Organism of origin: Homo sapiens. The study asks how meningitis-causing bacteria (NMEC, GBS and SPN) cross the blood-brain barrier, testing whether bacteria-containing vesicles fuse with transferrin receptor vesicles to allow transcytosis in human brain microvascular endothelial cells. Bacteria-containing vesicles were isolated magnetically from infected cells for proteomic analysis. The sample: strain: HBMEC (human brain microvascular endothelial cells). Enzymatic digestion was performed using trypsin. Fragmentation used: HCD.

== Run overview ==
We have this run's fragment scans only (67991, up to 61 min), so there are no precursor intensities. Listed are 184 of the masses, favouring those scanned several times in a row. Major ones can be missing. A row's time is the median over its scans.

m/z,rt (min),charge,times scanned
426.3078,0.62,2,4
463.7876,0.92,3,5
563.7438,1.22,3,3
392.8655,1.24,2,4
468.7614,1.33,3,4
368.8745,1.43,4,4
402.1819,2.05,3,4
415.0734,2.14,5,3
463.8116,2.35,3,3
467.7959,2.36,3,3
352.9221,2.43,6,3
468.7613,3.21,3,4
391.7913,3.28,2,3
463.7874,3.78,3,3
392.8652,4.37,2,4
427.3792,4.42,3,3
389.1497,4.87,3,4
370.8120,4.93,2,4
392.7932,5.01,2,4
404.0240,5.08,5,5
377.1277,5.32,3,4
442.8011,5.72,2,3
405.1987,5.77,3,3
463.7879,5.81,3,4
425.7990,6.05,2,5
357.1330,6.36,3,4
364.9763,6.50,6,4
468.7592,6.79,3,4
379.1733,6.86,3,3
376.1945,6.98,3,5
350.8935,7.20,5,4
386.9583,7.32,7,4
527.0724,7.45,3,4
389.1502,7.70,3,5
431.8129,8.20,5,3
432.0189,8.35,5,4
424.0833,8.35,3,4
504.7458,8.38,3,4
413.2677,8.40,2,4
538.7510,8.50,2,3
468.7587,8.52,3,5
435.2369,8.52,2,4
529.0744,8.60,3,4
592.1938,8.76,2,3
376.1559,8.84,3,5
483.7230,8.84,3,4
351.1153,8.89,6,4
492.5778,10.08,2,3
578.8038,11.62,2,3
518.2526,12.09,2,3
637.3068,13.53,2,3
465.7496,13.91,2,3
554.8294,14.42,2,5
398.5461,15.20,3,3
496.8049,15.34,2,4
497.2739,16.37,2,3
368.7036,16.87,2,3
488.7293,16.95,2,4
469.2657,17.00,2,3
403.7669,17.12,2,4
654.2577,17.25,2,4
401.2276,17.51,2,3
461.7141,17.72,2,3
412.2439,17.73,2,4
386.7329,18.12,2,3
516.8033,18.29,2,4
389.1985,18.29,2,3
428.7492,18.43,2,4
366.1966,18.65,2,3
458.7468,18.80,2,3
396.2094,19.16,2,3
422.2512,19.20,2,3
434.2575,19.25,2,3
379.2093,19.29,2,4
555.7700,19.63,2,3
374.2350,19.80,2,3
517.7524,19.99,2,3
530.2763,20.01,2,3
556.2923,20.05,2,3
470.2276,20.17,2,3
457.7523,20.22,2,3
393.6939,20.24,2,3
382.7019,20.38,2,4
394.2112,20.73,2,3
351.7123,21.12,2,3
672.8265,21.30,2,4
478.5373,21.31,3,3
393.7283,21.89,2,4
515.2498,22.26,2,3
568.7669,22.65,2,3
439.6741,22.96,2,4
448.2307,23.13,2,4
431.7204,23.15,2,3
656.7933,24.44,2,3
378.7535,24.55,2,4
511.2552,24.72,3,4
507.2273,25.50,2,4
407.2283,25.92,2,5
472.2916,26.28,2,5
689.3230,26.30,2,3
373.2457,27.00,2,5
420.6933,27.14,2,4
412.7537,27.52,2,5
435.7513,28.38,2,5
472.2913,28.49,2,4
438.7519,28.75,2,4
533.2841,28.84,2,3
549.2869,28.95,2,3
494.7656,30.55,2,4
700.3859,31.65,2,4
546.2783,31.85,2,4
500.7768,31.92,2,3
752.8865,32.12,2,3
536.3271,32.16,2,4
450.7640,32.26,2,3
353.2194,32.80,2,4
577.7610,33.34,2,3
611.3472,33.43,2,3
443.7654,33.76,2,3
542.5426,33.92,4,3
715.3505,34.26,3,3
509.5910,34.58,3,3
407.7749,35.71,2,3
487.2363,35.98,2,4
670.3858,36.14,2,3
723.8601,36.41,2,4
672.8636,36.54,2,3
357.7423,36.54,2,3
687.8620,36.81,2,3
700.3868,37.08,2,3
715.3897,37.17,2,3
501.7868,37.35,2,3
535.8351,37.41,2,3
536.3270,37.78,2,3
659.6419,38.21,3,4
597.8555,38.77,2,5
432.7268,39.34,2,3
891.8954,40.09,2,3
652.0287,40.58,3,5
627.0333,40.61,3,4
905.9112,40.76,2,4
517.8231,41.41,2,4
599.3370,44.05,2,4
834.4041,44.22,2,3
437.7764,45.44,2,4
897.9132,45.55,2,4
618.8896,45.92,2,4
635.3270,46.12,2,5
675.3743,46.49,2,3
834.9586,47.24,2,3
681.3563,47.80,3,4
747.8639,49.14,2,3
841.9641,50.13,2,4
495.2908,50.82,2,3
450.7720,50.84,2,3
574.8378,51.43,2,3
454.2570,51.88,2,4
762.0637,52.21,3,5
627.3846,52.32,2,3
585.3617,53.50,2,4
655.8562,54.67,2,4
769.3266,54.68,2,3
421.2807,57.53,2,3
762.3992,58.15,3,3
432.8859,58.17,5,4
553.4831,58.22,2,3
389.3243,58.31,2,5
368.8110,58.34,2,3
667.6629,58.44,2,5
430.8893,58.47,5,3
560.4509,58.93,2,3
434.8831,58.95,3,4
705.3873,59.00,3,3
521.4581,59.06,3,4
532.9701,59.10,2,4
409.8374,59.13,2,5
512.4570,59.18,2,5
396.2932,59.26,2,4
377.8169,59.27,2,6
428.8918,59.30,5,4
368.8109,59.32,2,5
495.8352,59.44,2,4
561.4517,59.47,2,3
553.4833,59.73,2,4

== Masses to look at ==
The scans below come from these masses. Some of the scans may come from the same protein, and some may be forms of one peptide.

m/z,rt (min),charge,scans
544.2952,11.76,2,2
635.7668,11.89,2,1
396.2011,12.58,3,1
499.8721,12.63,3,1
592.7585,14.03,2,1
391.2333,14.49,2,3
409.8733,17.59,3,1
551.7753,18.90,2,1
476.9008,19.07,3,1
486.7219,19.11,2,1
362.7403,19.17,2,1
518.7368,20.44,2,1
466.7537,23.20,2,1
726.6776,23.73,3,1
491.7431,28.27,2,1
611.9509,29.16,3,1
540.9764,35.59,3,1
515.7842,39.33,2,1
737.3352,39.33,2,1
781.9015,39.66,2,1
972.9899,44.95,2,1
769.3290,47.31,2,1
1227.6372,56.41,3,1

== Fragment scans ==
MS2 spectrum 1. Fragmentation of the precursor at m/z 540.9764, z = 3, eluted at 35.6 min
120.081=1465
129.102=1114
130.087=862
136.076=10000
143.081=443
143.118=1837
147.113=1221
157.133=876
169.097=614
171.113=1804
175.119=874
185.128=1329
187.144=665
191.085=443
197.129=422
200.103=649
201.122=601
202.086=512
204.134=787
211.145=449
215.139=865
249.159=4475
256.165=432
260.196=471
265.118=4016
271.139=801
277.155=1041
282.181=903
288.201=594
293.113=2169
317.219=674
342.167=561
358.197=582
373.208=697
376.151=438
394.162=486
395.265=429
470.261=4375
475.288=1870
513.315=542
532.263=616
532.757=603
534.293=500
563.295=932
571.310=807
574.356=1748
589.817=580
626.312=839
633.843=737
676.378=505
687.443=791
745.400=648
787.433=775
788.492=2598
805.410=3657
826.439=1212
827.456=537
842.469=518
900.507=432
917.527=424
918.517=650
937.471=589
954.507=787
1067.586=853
Peak labels:
147.113	y1
826.439	y7
954.507	y8
1067.586	y9
534.293	y9++
633.843	y11++
171.113	b2
129.102	y1-H2O
130.087	y1-NH3
937.471	y8-NH3
589.817	y10-NH3++
143.118	a2
Likeliest peptide: VALAAQLQSIHENVK [probable]
Protein: Nucleoporin p58/p45 (NUP58, Q9BVL2)

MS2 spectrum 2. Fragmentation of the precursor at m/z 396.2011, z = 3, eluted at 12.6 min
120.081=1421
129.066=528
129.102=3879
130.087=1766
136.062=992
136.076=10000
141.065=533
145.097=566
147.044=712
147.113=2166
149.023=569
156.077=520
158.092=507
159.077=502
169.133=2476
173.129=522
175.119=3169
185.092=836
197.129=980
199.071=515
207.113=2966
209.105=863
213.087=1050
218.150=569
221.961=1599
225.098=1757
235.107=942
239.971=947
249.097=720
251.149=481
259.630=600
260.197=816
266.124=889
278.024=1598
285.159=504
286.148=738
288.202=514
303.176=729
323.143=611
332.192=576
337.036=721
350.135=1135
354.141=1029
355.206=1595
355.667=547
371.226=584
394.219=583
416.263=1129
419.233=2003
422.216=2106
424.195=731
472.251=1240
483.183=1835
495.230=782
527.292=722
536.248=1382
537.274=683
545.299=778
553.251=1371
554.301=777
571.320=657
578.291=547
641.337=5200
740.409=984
Peak labels:
147.113	y1
218.150	y2
355.206	y3
554.301	y5
641.337	y6
740.409	y7
419.233	y8++
235.107	b2
350.135	b3
129.102	y1-H2O
130.087	y1-NH3
537.274	y5-NH3
207.113	a2
424.195	int. SAQH
136.076	Imm-Y
Likeliest peptide: YADPVSAQHAK [confident]
Protein: Polypyrimidine tract-binding protein 1 (PTBP1, P26599)

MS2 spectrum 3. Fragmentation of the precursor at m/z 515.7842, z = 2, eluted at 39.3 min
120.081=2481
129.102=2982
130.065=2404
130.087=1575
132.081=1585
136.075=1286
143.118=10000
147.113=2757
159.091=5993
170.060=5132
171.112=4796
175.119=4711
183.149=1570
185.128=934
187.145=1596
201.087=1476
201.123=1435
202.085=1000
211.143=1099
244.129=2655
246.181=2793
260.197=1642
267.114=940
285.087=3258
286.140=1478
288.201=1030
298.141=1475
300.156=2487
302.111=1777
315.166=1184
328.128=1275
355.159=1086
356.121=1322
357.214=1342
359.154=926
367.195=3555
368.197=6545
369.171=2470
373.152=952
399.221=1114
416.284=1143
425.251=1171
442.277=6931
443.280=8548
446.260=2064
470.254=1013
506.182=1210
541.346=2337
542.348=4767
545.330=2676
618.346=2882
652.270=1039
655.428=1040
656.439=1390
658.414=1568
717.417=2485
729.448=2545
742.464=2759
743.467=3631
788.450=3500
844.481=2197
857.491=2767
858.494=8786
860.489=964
Peak labels:
147.113	y1
246.181	y2
446.260	y4
545.330	y5
658.414	y6
729.448	y7
844.481	y8
302.111	b2
373.152	b3
129.102	y1-H2O
130.087	y1-NH3
357.214	y3-H2O
159.091	Imm-W
Likeliest peptide: WDAIVAEVK [confident]
Protein: Utrophin (UTRN, P46939)

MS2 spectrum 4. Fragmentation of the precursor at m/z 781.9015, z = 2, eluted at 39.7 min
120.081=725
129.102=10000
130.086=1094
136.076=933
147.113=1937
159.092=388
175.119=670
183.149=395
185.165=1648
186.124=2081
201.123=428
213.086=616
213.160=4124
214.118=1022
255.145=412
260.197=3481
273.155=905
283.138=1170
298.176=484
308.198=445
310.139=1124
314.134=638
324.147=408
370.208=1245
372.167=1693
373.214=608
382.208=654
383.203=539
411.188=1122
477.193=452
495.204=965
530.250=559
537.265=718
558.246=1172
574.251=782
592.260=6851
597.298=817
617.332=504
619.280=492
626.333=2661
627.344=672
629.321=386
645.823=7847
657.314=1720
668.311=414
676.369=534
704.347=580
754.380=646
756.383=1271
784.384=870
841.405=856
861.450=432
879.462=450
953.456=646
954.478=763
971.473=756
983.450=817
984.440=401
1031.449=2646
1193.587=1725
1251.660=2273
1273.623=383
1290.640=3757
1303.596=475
Peak labels:
147.113	y1
260.197	y2
754.380	y6
983.450	y8
1193.587	y10
597.298	y10++
1290.640	y11
645.823	y11++
273.155	b3
370.208	b4
1303.596	b12
129.102	y1-H2O
130.086	y1-NH3
1273.623	y11-NH3
255.145	b3-H2O
308.198	int. PPI
537.265	int. PPIND
668.311	int. PPINDM
120.081	Imm-F
Likeliest peptide: SGKPPINDMFTDLK [probable]
Protein: Utrophin (UTRN, P46939)

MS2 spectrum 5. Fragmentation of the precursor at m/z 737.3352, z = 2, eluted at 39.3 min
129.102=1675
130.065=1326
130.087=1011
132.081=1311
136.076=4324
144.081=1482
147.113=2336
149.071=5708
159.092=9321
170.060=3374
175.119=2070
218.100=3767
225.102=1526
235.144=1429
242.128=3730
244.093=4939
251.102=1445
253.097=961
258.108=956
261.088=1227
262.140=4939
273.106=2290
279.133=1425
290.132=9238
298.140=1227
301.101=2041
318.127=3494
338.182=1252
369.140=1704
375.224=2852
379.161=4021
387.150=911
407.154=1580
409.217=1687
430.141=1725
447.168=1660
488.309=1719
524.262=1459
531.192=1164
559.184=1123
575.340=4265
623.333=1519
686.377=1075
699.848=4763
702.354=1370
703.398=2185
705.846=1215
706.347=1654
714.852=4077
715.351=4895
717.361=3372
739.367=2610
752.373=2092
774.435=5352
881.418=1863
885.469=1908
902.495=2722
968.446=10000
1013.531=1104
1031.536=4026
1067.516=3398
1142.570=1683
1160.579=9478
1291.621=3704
Peak labels:
175.119	y1
338.182	y2
524.262	y3
623.333	y4
752.373	y5
881.418	y6
968.446	y7
1067.516	y8
244.093	b3
407.154	b4
379.161	a4
136.076	Imm-Y
159.092	Imm-W
Likeliest peptide: AGDYVSEEVWYR [confident]
Protein: AP-2 complex subunit alpha-1 (AP2A1, O95782) (or a close relative)

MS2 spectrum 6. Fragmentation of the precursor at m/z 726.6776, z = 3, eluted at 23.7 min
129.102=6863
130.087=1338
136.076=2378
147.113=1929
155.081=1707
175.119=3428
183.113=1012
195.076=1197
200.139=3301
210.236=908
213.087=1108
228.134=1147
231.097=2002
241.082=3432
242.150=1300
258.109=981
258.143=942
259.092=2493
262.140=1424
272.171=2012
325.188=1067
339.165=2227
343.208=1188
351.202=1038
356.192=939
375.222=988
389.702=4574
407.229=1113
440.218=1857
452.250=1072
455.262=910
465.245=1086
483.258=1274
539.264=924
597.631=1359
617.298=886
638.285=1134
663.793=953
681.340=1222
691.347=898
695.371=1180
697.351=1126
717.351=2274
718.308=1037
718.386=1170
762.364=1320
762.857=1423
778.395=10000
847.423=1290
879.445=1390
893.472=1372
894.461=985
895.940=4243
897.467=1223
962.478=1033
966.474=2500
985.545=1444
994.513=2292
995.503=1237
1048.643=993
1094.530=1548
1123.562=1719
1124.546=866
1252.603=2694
Peak labels:
175.119	y1
272.171	y2
343.208	y3
681.340	y7
778.395	y8
389.702	y8++
879.445	y9
966.474	y10
1094.530	y11
762.364	y16++
847.423	y18++
895.940	y19++
597.631	y19+++
259.092	b2
241.082	b2-H2O
231.097	a2
228.134	int. GLG
258.143	int. SGI
325.188	int. PGLG
Likeliest peptide: EEEPGLGDSGIQSTPGSGHAPR [confident]
Protein: Palmitoyltransferase ZDHHC5 (ZDHHC5, Q9C0B5)

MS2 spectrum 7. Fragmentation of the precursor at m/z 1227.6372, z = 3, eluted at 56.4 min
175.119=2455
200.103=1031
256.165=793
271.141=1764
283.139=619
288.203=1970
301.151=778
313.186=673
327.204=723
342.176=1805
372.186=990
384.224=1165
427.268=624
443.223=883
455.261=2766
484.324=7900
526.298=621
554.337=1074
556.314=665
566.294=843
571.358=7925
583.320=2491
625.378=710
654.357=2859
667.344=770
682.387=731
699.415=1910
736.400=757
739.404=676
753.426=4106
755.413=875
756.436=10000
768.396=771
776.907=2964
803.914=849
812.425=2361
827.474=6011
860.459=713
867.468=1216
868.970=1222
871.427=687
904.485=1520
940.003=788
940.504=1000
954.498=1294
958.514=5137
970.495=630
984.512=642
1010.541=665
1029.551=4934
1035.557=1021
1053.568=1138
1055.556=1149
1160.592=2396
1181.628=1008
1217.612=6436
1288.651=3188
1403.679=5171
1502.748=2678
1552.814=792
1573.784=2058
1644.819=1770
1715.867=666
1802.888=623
Peak labels:
175.119	y1
288.203	y2
484.324	y4
571.358	y5
699.415	y6
756.436	y7
827.474	y8
958.514	y9
1029.551	y10
1160.592	y11
1217.612	y12
1288.651	y13
1403.679	y14
1502.748	y15
1573.784	y16
1644.819	y17
1715.867	y18
1802.888	y19
200.103	b2
271.141	b3
342.176	b4
455.261	b5
583.320	b6
654.357	b7
753.426	b8
867.468	b9
954.498	b10
1053.568	b11
1181.628	b12
1552.814	b16
682.387	y6-NH3
739.404	y7-NH3
940.504	y9-H2O
566.294	b6-NH3
736.400	b8-NH3
1035.557	b11-H2O
427.268	a5
256.165	int. AAL
283.139	int. VNS-H2O
301.151	int. VNS
313.186	int. ALQ
327.204	int. ALAA
372.186	int. AVNS
384.224	int. QAAL
Likeliest peptide: AQAALQAVNSVQSGNLALAASAAAVDAGMAMAGQSPVLR [confident]
Protein: Polypyrimidine tract-binding protein 1 (PTBP1, P26599)

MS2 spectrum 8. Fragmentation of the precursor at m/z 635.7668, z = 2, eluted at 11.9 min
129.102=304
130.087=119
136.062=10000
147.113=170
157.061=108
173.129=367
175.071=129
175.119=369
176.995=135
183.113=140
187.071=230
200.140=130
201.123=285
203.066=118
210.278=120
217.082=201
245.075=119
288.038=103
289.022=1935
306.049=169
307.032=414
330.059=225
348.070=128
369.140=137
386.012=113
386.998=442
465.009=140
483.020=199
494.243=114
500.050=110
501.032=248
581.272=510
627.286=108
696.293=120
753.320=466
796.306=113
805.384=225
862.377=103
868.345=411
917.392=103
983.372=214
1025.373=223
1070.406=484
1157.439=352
Peak labels:
175.119	y1
494.243	y4
581.272	y5
696.293	y6
753.320	y7
868.345	y8
983.372	y9
1070.406	y10
1157.439	y11
201.123	b2
183.113	b2-H2O
173.129	a2
Likeliest peptide: LSSDDGDSSTMR [confident]
Protein: Nipped-B-like protein (NIPBL, Q6KC79)

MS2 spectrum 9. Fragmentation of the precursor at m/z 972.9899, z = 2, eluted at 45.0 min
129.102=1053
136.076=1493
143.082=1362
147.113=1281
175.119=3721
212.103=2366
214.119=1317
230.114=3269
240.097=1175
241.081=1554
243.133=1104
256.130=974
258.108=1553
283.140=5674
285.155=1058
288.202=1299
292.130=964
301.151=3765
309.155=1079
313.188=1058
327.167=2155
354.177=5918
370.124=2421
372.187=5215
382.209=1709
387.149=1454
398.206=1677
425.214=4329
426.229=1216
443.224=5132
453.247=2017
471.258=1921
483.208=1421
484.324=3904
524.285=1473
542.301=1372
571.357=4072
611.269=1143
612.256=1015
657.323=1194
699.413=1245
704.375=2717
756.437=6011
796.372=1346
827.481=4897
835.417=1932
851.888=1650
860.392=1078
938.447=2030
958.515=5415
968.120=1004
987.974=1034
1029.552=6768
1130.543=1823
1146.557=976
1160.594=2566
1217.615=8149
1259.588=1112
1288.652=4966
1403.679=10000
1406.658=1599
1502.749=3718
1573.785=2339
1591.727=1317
Against scan 7, this peptide measures about 1735.92 Da lighter. Shared peaks include that scan's y9, y10, y11, y12, y13, y14, y15 and y16.
Peak labels:
175.119	y1
288.202	y2
484.324	y4
571.357	y5
699.413	y6
756.437	y7
827.481	y8
958.515	y9
1029.552	y10
1160.594	y11
1217.615	y12
1288.652	y13
1403.679	y14
1502.749	y15
1573.785	y16
143.082	b2
230.114	b3
301.151	b4
372.187	b5
443.224	b6
657.323	b8
212.103	b3-H2O
283.140	b4-H2O
354.177	b5-H2O
425.214	b6-H2O
524.285	b7-H2O
214.119	int. AAA
313.188	int. AAAV
Likeliest peptide: AASAAAVDAGMAMAGQSPVLR [confident]
Protein: Polypyrimidine tract-binding protein 1 (PTBP1, P26599)

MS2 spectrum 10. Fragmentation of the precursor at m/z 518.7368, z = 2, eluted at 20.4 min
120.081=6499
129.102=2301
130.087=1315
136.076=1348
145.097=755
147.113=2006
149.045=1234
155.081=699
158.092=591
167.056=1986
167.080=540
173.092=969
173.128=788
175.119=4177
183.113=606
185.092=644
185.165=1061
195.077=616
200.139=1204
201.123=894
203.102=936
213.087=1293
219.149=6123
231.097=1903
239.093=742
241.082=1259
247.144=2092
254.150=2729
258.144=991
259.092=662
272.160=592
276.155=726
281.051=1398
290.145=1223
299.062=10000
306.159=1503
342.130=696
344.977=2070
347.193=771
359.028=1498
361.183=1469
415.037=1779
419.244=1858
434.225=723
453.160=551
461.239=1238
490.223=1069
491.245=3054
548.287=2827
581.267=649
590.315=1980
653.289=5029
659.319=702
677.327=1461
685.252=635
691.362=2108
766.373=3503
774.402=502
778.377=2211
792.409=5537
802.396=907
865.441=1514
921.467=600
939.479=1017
Peak labels:
175.119	y1
306.159	y2
419.244	y3
548.287	y4
677.327	y5
778.377	y6
259.092	b2
158.092	y1-NH3
659.319	y5-H2O
241.082	b2-H2O
342.130	b3-H2O
231.097	a2
Likeliest peptide: EETEELMR [confident]
Protein: Utrophin (UTRN, P46939)

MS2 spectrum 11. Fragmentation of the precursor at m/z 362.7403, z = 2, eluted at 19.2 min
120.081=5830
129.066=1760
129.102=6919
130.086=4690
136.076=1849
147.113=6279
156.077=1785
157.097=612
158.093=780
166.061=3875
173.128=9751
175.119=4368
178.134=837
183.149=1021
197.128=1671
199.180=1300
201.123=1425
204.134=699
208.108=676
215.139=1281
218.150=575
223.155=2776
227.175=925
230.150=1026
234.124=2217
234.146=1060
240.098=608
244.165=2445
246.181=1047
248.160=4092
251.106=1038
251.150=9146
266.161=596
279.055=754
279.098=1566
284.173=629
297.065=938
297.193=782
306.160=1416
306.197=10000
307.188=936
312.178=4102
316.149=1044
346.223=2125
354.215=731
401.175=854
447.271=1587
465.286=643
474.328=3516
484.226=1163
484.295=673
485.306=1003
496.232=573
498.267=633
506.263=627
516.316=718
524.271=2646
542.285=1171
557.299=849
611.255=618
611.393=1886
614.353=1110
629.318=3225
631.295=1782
Peak labels:
147.113	y1
244.165	y2
297.193	b3
129.102	y1-H2O
130.086	y1-NH3
197.128	b4-NH3++
Likeliest peptide: KPALAPK [possible]; alternatively KPAIAPK [possible]
Leucine and isoleucine cannot be told apart here.
Protein: Capping protein-inhibiting regulator of actin dynamics (CRACD, Q6ZU35) (or a close relative)

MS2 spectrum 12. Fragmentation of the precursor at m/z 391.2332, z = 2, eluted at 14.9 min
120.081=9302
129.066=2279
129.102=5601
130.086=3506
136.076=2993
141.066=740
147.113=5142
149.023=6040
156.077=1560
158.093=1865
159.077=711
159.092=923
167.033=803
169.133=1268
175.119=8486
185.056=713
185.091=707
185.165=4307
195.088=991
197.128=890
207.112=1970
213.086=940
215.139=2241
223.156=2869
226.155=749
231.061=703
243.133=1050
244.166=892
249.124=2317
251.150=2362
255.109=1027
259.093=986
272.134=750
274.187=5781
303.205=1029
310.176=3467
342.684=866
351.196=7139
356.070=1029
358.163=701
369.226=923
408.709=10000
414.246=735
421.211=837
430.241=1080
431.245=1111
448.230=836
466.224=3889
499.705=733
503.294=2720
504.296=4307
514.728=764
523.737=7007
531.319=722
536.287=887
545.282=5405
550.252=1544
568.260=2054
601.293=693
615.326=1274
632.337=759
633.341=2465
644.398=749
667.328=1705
Peak labels:
147.113	y1
303.205	y3
531.319	y5
644.398	y6
251.150	b2
536.287	b5
129.102	y1-H2O
130.086	y1-NH3
223.156	a2
Likeliest peptide: HIIDGVK [possible]; alternatively HIGEVVK [unlikely]
Different peptides fit this precursor.
Protein: SRA stem-loop-interacting RNA-binding protein, mitochondrial (SLIRP, Q9GZT3), if the peptide is right

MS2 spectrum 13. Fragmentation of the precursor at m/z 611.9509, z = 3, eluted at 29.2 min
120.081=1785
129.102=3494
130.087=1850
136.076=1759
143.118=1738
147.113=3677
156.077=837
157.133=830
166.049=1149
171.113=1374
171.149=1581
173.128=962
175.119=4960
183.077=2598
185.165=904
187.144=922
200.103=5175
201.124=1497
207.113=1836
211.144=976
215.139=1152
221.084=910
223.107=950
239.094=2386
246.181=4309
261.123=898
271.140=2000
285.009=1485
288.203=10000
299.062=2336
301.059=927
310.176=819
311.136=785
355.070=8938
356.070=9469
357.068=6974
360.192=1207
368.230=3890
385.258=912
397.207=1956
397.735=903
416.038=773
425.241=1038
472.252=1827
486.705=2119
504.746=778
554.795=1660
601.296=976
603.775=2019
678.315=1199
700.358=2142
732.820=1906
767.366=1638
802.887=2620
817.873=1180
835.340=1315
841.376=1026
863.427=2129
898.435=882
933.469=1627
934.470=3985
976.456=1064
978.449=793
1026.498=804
Peak labels:
147.113	y1
246.181	y2
678.315	y6
841.376	y7
732.820	y12++
817.873	y14++
200.103	b2
271.140	b3
129.102	y1-H2O
130.087	y1-NH3
183.077	b2-NH3
136.076	Imm-Y
Likeliest peptide: AQAVLEEDHYGMEDVK [confident]
Protein: Lon protease homolog, mitochondrial (LONP1, P36776)

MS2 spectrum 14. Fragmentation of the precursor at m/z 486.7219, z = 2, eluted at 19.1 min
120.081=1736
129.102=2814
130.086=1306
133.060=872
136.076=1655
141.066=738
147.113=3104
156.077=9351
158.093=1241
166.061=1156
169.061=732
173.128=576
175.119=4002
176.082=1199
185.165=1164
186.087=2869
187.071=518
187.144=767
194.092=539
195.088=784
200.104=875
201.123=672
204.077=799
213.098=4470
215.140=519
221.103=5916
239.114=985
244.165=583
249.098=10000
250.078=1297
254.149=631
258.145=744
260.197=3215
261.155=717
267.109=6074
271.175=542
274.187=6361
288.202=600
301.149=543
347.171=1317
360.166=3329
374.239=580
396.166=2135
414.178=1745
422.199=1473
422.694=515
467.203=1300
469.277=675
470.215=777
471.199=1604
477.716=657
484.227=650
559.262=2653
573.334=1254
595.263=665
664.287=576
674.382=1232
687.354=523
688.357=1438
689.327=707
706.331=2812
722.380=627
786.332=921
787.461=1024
Peak labels:
156.077	y1
213.098	y2
360.166	y3
559.262	y5
706.331	y6
422.199	y7++
267.109	b2
414.178	b3
195.088	y2-H2O
470.215	y4-H2O
471.199	y4-NH3
249.098	b2-H2O
396.166	b3-H2O
467.203	b4-H2O
595.263	b5-H2O
239.114	a2
477.716	parent-H2O++
200.104	int. AQ
347.171	int. FAQ
484.227	int. HFAQ
120.081	Imm-F
Likeliest peptide: EHFAQFGH [confident]
Protein: SRA stem-loop-interacting RNA-binding protein, mitochondrial (SLIRP, Q9GZT3)

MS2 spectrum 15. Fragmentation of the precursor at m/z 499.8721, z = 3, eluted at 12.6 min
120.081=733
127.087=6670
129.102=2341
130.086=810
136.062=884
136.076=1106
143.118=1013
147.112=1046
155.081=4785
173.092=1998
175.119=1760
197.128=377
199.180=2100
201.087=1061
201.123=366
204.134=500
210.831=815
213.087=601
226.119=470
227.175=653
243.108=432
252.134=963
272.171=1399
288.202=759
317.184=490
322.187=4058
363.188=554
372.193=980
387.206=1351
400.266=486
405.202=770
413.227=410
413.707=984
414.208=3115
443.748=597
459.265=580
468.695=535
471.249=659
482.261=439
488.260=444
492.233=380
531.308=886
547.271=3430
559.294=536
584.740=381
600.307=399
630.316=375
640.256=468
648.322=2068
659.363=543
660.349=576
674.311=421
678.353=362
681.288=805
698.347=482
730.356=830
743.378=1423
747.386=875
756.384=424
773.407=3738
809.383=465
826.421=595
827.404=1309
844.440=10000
Peak labels:
175.119	y1
322.187	y2
681.288	y5
809.383	y6
584.740	y9++
201.087	b2
640.256	y10-H2O++
173.092	a2
120.081	Imm-F
Likeliest peptide: AEEDEDKEDDFR [probable]
Protein: Palmitoyltransferase ZDHHC5 (ZDHHC5, Q9C0B5)

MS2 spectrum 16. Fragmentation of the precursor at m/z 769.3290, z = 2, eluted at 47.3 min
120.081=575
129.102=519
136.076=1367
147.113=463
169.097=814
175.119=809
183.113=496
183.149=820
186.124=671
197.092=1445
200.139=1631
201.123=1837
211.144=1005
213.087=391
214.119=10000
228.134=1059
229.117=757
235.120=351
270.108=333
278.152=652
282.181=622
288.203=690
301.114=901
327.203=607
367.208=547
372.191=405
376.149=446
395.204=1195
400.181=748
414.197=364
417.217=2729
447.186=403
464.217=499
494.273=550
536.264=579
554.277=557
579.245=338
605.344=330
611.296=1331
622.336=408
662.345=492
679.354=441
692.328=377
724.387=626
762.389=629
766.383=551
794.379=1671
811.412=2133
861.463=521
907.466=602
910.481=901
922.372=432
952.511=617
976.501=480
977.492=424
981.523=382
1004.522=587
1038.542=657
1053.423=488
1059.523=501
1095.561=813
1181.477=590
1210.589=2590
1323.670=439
Peak labels:
147.113	y1
278.152	y2
464.217	y4
579.245	y5
692.328	y6
922.372	y8
1053.423	y9
1181.477	y11
229.117	b2
414.197	b4
129.102	y1-H2O
376.149	y3-NH3
447.186	y4-NH3
201.123	a2
Likeliest peptide: DLQGAMDDLDADMK [probable]
Protein: Utrophin (UTRN, P46939)

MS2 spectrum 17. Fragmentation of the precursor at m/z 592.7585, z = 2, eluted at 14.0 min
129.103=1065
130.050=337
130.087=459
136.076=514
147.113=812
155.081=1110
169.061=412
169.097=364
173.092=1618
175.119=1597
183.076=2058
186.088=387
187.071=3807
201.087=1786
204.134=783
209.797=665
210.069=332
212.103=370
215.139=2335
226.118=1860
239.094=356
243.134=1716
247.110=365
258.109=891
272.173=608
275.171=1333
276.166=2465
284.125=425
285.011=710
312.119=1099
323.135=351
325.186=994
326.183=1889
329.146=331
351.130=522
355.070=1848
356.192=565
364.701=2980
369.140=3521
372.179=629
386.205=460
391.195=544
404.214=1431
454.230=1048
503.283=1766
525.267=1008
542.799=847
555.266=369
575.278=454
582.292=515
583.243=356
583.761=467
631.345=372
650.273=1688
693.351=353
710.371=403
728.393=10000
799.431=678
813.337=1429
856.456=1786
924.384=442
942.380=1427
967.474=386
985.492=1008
Peak labels:
175.119	y1
276.166	y2
391.195	y3
650.273	y6
813.337	y7
942.380	y8
243.134	b2
372.179	b3
215.139	a2
136.076	Imm-Y
Likeliest peptide: LEEYGSDDTR [confident]
Protein: Utrophin (UTRN, P46939)

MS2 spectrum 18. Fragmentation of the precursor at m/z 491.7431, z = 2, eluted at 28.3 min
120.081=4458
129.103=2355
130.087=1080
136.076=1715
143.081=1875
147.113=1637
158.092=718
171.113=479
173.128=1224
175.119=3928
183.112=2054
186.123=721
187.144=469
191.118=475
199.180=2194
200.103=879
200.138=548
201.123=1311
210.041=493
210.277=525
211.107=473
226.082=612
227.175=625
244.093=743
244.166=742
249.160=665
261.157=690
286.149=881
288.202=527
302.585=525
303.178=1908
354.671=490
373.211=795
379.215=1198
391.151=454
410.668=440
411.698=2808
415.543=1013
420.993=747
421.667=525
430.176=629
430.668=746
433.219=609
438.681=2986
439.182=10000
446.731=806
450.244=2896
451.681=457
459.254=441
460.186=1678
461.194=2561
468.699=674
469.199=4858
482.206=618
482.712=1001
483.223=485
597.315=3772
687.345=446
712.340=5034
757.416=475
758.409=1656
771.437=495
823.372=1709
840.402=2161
Peak labels:
175.119	y1
303.178	y2
450.244	y3
597.315	y4
712.340	y5
840.402	y6
143.081	b2
158.092	y1-NH3
286.149	y2-NH3
433.219	y3-NH3
823.372	y6-NH3
411.698	y6-H2O++
483.223	parent-NH3++
120.081	Imm-F
Likeliest peptide: AAQDFFQR [confident]
Protein: AP-2 complex subunit alpha-1 (AP2A1, O95782)

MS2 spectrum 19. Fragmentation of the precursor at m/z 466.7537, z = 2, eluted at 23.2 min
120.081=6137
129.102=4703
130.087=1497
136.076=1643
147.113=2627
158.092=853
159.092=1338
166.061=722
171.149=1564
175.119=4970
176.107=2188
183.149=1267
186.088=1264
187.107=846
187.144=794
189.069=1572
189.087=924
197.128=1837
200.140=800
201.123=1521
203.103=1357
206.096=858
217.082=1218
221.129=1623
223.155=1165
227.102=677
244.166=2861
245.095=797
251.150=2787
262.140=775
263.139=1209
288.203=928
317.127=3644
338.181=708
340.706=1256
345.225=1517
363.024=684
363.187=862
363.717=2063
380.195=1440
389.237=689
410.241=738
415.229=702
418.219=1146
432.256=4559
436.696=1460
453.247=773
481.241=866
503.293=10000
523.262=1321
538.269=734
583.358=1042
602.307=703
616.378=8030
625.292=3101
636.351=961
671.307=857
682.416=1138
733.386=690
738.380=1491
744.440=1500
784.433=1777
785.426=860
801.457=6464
Peak labels:
175.119	y1
288.203	y2
345.225	y3
432.256	y4
503.293	y5
616.378	y6
744.440	y7
801.457	y8
189.069	b2
317.127	b3
158.092	y1-NH3
415.229	y4-NH3
363.717	y7-H2O++
784.433	y8-NH3
186.088	int. GQ
Likeliest peptide: MGQLASGIR [confident]
Protein: Utrophin (UTRN, P46939)

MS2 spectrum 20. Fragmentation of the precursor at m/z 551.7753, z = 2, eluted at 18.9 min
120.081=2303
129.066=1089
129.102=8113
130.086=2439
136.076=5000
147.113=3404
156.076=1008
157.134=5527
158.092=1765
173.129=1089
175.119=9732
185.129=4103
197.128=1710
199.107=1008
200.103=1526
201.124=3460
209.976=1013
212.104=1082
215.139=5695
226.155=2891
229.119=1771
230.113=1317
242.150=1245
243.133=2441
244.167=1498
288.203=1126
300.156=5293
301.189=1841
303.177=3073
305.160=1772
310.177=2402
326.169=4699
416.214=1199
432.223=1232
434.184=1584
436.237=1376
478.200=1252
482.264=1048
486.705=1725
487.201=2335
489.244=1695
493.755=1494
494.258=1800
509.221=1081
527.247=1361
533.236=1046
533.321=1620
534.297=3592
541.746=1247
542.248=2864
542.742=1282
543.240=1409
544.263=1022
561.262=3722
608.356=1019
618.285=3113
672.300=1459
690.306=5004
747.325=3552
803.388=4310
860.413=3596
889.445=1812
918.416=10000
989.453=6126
Peak labels:
175.119	y1
303.177	y2
432.223	y3
561.262	y4
690.306	y5
803.388	y6
918.416	y7
989.453	y8
185.129	b2
300.156	b3
158.092	y1-NH3
672.300	y5-H2O
157.134	a2
487.201	int. DLEE
Likeliest peptide: IADLEEEQR [confident]
Protein: Utrophin (UTRN, P46939)

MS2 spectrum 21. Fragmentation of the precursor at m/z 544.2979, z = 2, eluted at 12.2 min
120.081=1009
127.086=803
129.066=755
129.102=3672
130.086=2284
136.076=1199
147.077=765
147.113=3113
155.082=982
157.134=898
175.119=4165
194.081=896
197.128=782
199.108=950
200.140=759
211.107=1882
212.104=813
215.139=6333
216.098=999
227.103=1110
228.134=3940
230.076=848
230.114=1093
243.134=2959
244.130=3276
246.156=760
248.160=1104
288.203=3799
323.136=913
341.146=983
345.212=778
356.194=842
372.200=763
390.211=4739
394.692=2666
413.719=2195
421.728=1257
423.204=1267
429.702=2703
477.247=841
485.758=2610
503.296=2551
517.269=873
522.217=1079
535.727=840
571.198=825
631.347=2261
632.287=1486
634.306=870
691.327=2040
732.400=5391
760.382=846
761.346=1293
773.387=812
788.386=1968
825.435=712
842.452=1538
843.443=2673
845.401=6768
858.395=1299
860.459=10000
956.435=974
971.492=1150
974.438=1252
Peak labels:
175.119	y1
246.156	y2
390.211	y4
503.296	y5
631.347	y6
732.400	y7
860.459	y8
228.134	b2
356.194	b3
372.200	y4-H2O
843.443	y8-NH3
421.728	y8-H2O++
971.492	y9-NH3
485.758	y9-H2O++
211.107	b2-NH3
200.140	a2
216.098	int. GSA
Likeliest peptide: VQQTQIGSAR [confident]
Protein: Lysophosphatidylcholine acyltransferase 2 (LPCAT2, Q7L5N7)

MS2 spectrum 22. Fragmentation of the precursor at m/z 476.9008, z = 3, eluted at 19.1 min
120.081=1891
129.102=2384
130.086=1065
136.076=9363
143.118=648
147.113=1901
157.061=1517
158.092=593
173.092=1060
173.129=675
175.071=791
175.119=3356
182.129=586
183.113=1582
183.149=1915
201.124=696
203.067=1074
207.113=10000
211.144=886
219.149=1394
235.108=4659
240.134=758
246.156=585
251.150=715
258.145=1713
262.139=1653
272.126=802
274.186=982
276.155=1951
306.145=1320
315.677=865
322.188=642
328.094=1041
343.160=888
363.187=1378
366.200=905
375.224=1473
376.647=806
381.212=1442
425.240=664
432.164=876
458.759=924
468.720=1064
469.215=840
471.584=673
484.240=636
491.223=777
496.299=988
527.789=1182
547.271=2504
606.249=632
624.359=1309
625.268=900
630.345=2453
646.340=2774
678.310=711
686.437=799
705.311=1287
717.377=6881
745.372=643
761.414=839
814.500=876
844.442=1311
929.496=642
Peak labels:
147.113	y1
276.155	y2
630.345	y5
315.677	y5++
745.372	y6
844.442	y7
527.789	y9++
203.067	b2
129.102	y1-H2O
130.086	y1-NH3
258.145	y2-H2O
175.071	a2
Likeliest peptide: SDGDPIVDPEKEK [probable]
Protein: SWI/SNF complex subunit SMARCC2 (SMARCC2, Q8TAQ2)

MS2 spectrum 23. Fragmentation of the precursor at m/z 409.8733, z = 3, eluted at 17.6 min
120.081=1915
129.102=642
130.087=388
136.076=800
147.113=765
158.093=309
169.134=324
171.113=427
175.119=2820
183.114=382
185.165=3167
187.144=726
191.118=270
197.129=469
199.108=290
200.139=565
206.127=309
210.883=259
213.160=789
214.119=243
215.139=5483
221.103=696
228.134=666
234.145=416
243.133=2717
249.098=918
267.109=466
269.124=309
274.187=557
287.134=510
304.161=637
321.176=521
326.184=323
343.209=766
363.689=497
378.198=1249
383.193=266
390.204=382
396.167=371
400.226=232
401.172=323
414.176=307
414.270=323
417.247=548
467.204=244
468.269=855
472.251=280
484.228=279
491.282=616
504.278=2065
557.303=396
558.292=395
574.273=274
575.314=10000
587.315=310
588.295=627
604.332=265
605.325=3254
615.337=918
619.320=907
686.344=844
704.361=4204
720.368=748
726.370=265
Compared with scan 14, this peptide measures about 255.17 Da heavier. The peaks in common include scan 14's b2 and b3. Moved by the same mass: that scan's y2 to 468.269 (y4 here), y3 to 615.337 (y5 here).
Peak labels:
175.119	y1
274.187	y2
206.127	y3++
468.269	y4
615.337	y5
267.109	b2
414.176	b3
158.093	y1-NH3
726.370	y6-NH3
363.689	y6-NH3++
249.098	b2-H2O
396.167	b3-H2O
467.204	b4-H2O
120.081	Imm-F
Likeliest peptide: EHFAQFGHVR [confident]
Protein: SRA stem-loop-interacting RNA-binding protein, mitochondrial (SLIRP, Q9GZT3)
Probably mixed in: IVNLGSSK/2 at m/z 409.24, with y1 147.113, b2 213.160, y2 234.145, y3 321.176, y4 378.198, y5 491.282, y6 605.325

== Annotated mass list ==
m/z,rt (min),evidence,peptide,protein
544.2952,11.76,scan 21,VQQTQIGSAR,LPCAT2
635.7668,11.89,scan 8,LSSDDGDSSTMR,NIPBL
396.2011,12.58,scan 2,YADPVSAQHAK,PTBP1
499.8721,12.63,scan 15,AEEDEDKEDDFR,ZDHHC5
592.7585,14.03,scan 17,LEEYGSDDTR,UTRN
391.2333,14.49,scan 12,HIIDGVK (uncertain),"SLIRP, if the peptide is right"
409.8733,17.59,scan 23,EHFAQFGHVR,SLIRP
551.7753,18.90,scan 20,IADLEEEQR,UTRN
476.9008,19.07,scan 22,SDGDPIVDPEKEK,SMARCC2
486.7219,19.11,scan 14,EHFAQFGH,SLIRP
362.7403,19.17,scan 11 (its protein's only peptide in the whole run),KPALAPK (I or L uncertain),CRACD (or a close relative) (rests on one peptide)
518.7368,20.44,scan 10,EETEELMR,UTRN
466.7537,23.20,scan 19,MGQLASGIR,UTRN
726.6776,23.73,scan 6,EEEPGLGDSGIQSTPGSGHAPR,ZDHHC5
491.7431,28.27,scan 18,AAQDFFQR,AP2A1
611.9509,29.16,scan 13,AQAVLEEDHYGMEDVK,LONP1
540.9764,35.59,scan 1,VALAAQLQSIHENVK,NUP58
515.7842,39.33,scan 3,WDAIVAEVK,UTRN
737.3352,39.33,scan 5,AGDYVSEEVWYR,AP2A1 (or a close relative)
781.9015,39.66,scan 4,SGKPPINDMFTDLK,UTRN
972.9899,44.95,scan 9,AASAAAVDAGMAMAGQSPVLR,PTBP1
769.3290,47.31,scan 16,DLQGAMDDLDADMK,UTRN
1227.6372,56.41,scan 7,AQAALQAVNSVQSGNLALAASAAAVDAGMAMAGQSPVLR,PTBP1

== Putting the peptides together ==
- Scans 2, 7 and 9: 3 peptides of Polypyrimidine tract-binding protein 1 (PTBP1, P26599). These scans cover residues 147-185 and 228-238 of its 557 residues.
- Scans 3, 4, 10, 16, 17, 19 and 20: 7 peptides of Utrophin (UTRN, P46939). These scans cover residues 48-61, 1856-1864, 2065-2073, 2346-2353, 2402-2411, 2695-2708 and 3267-3275 of its 3433 residues.
- Scans 5 and 18: 2 peptides of AP-2 complex subunit alpha-1 (AP2A1, O95782). These scans cover residues 453-464 and 871-878 of its 977 residues. 1 of the peptides could also come from a close relative.
- Scans 6 and 15: 2 peptides of Palmitoyltransferase ZDHHC5 (ZDHHC5, Q9C0B5). These scans cover residues 76-87 and 561-582 of its 715 residues.
- Scans 14 and 23: 2 peptides of SRA stem-loop-interacting RNA-binding protein, mitochondrial (SLIRP, Q9GZT3). These scans cover residues 37-46 of its 109 residues. Scan 12 may belong here too.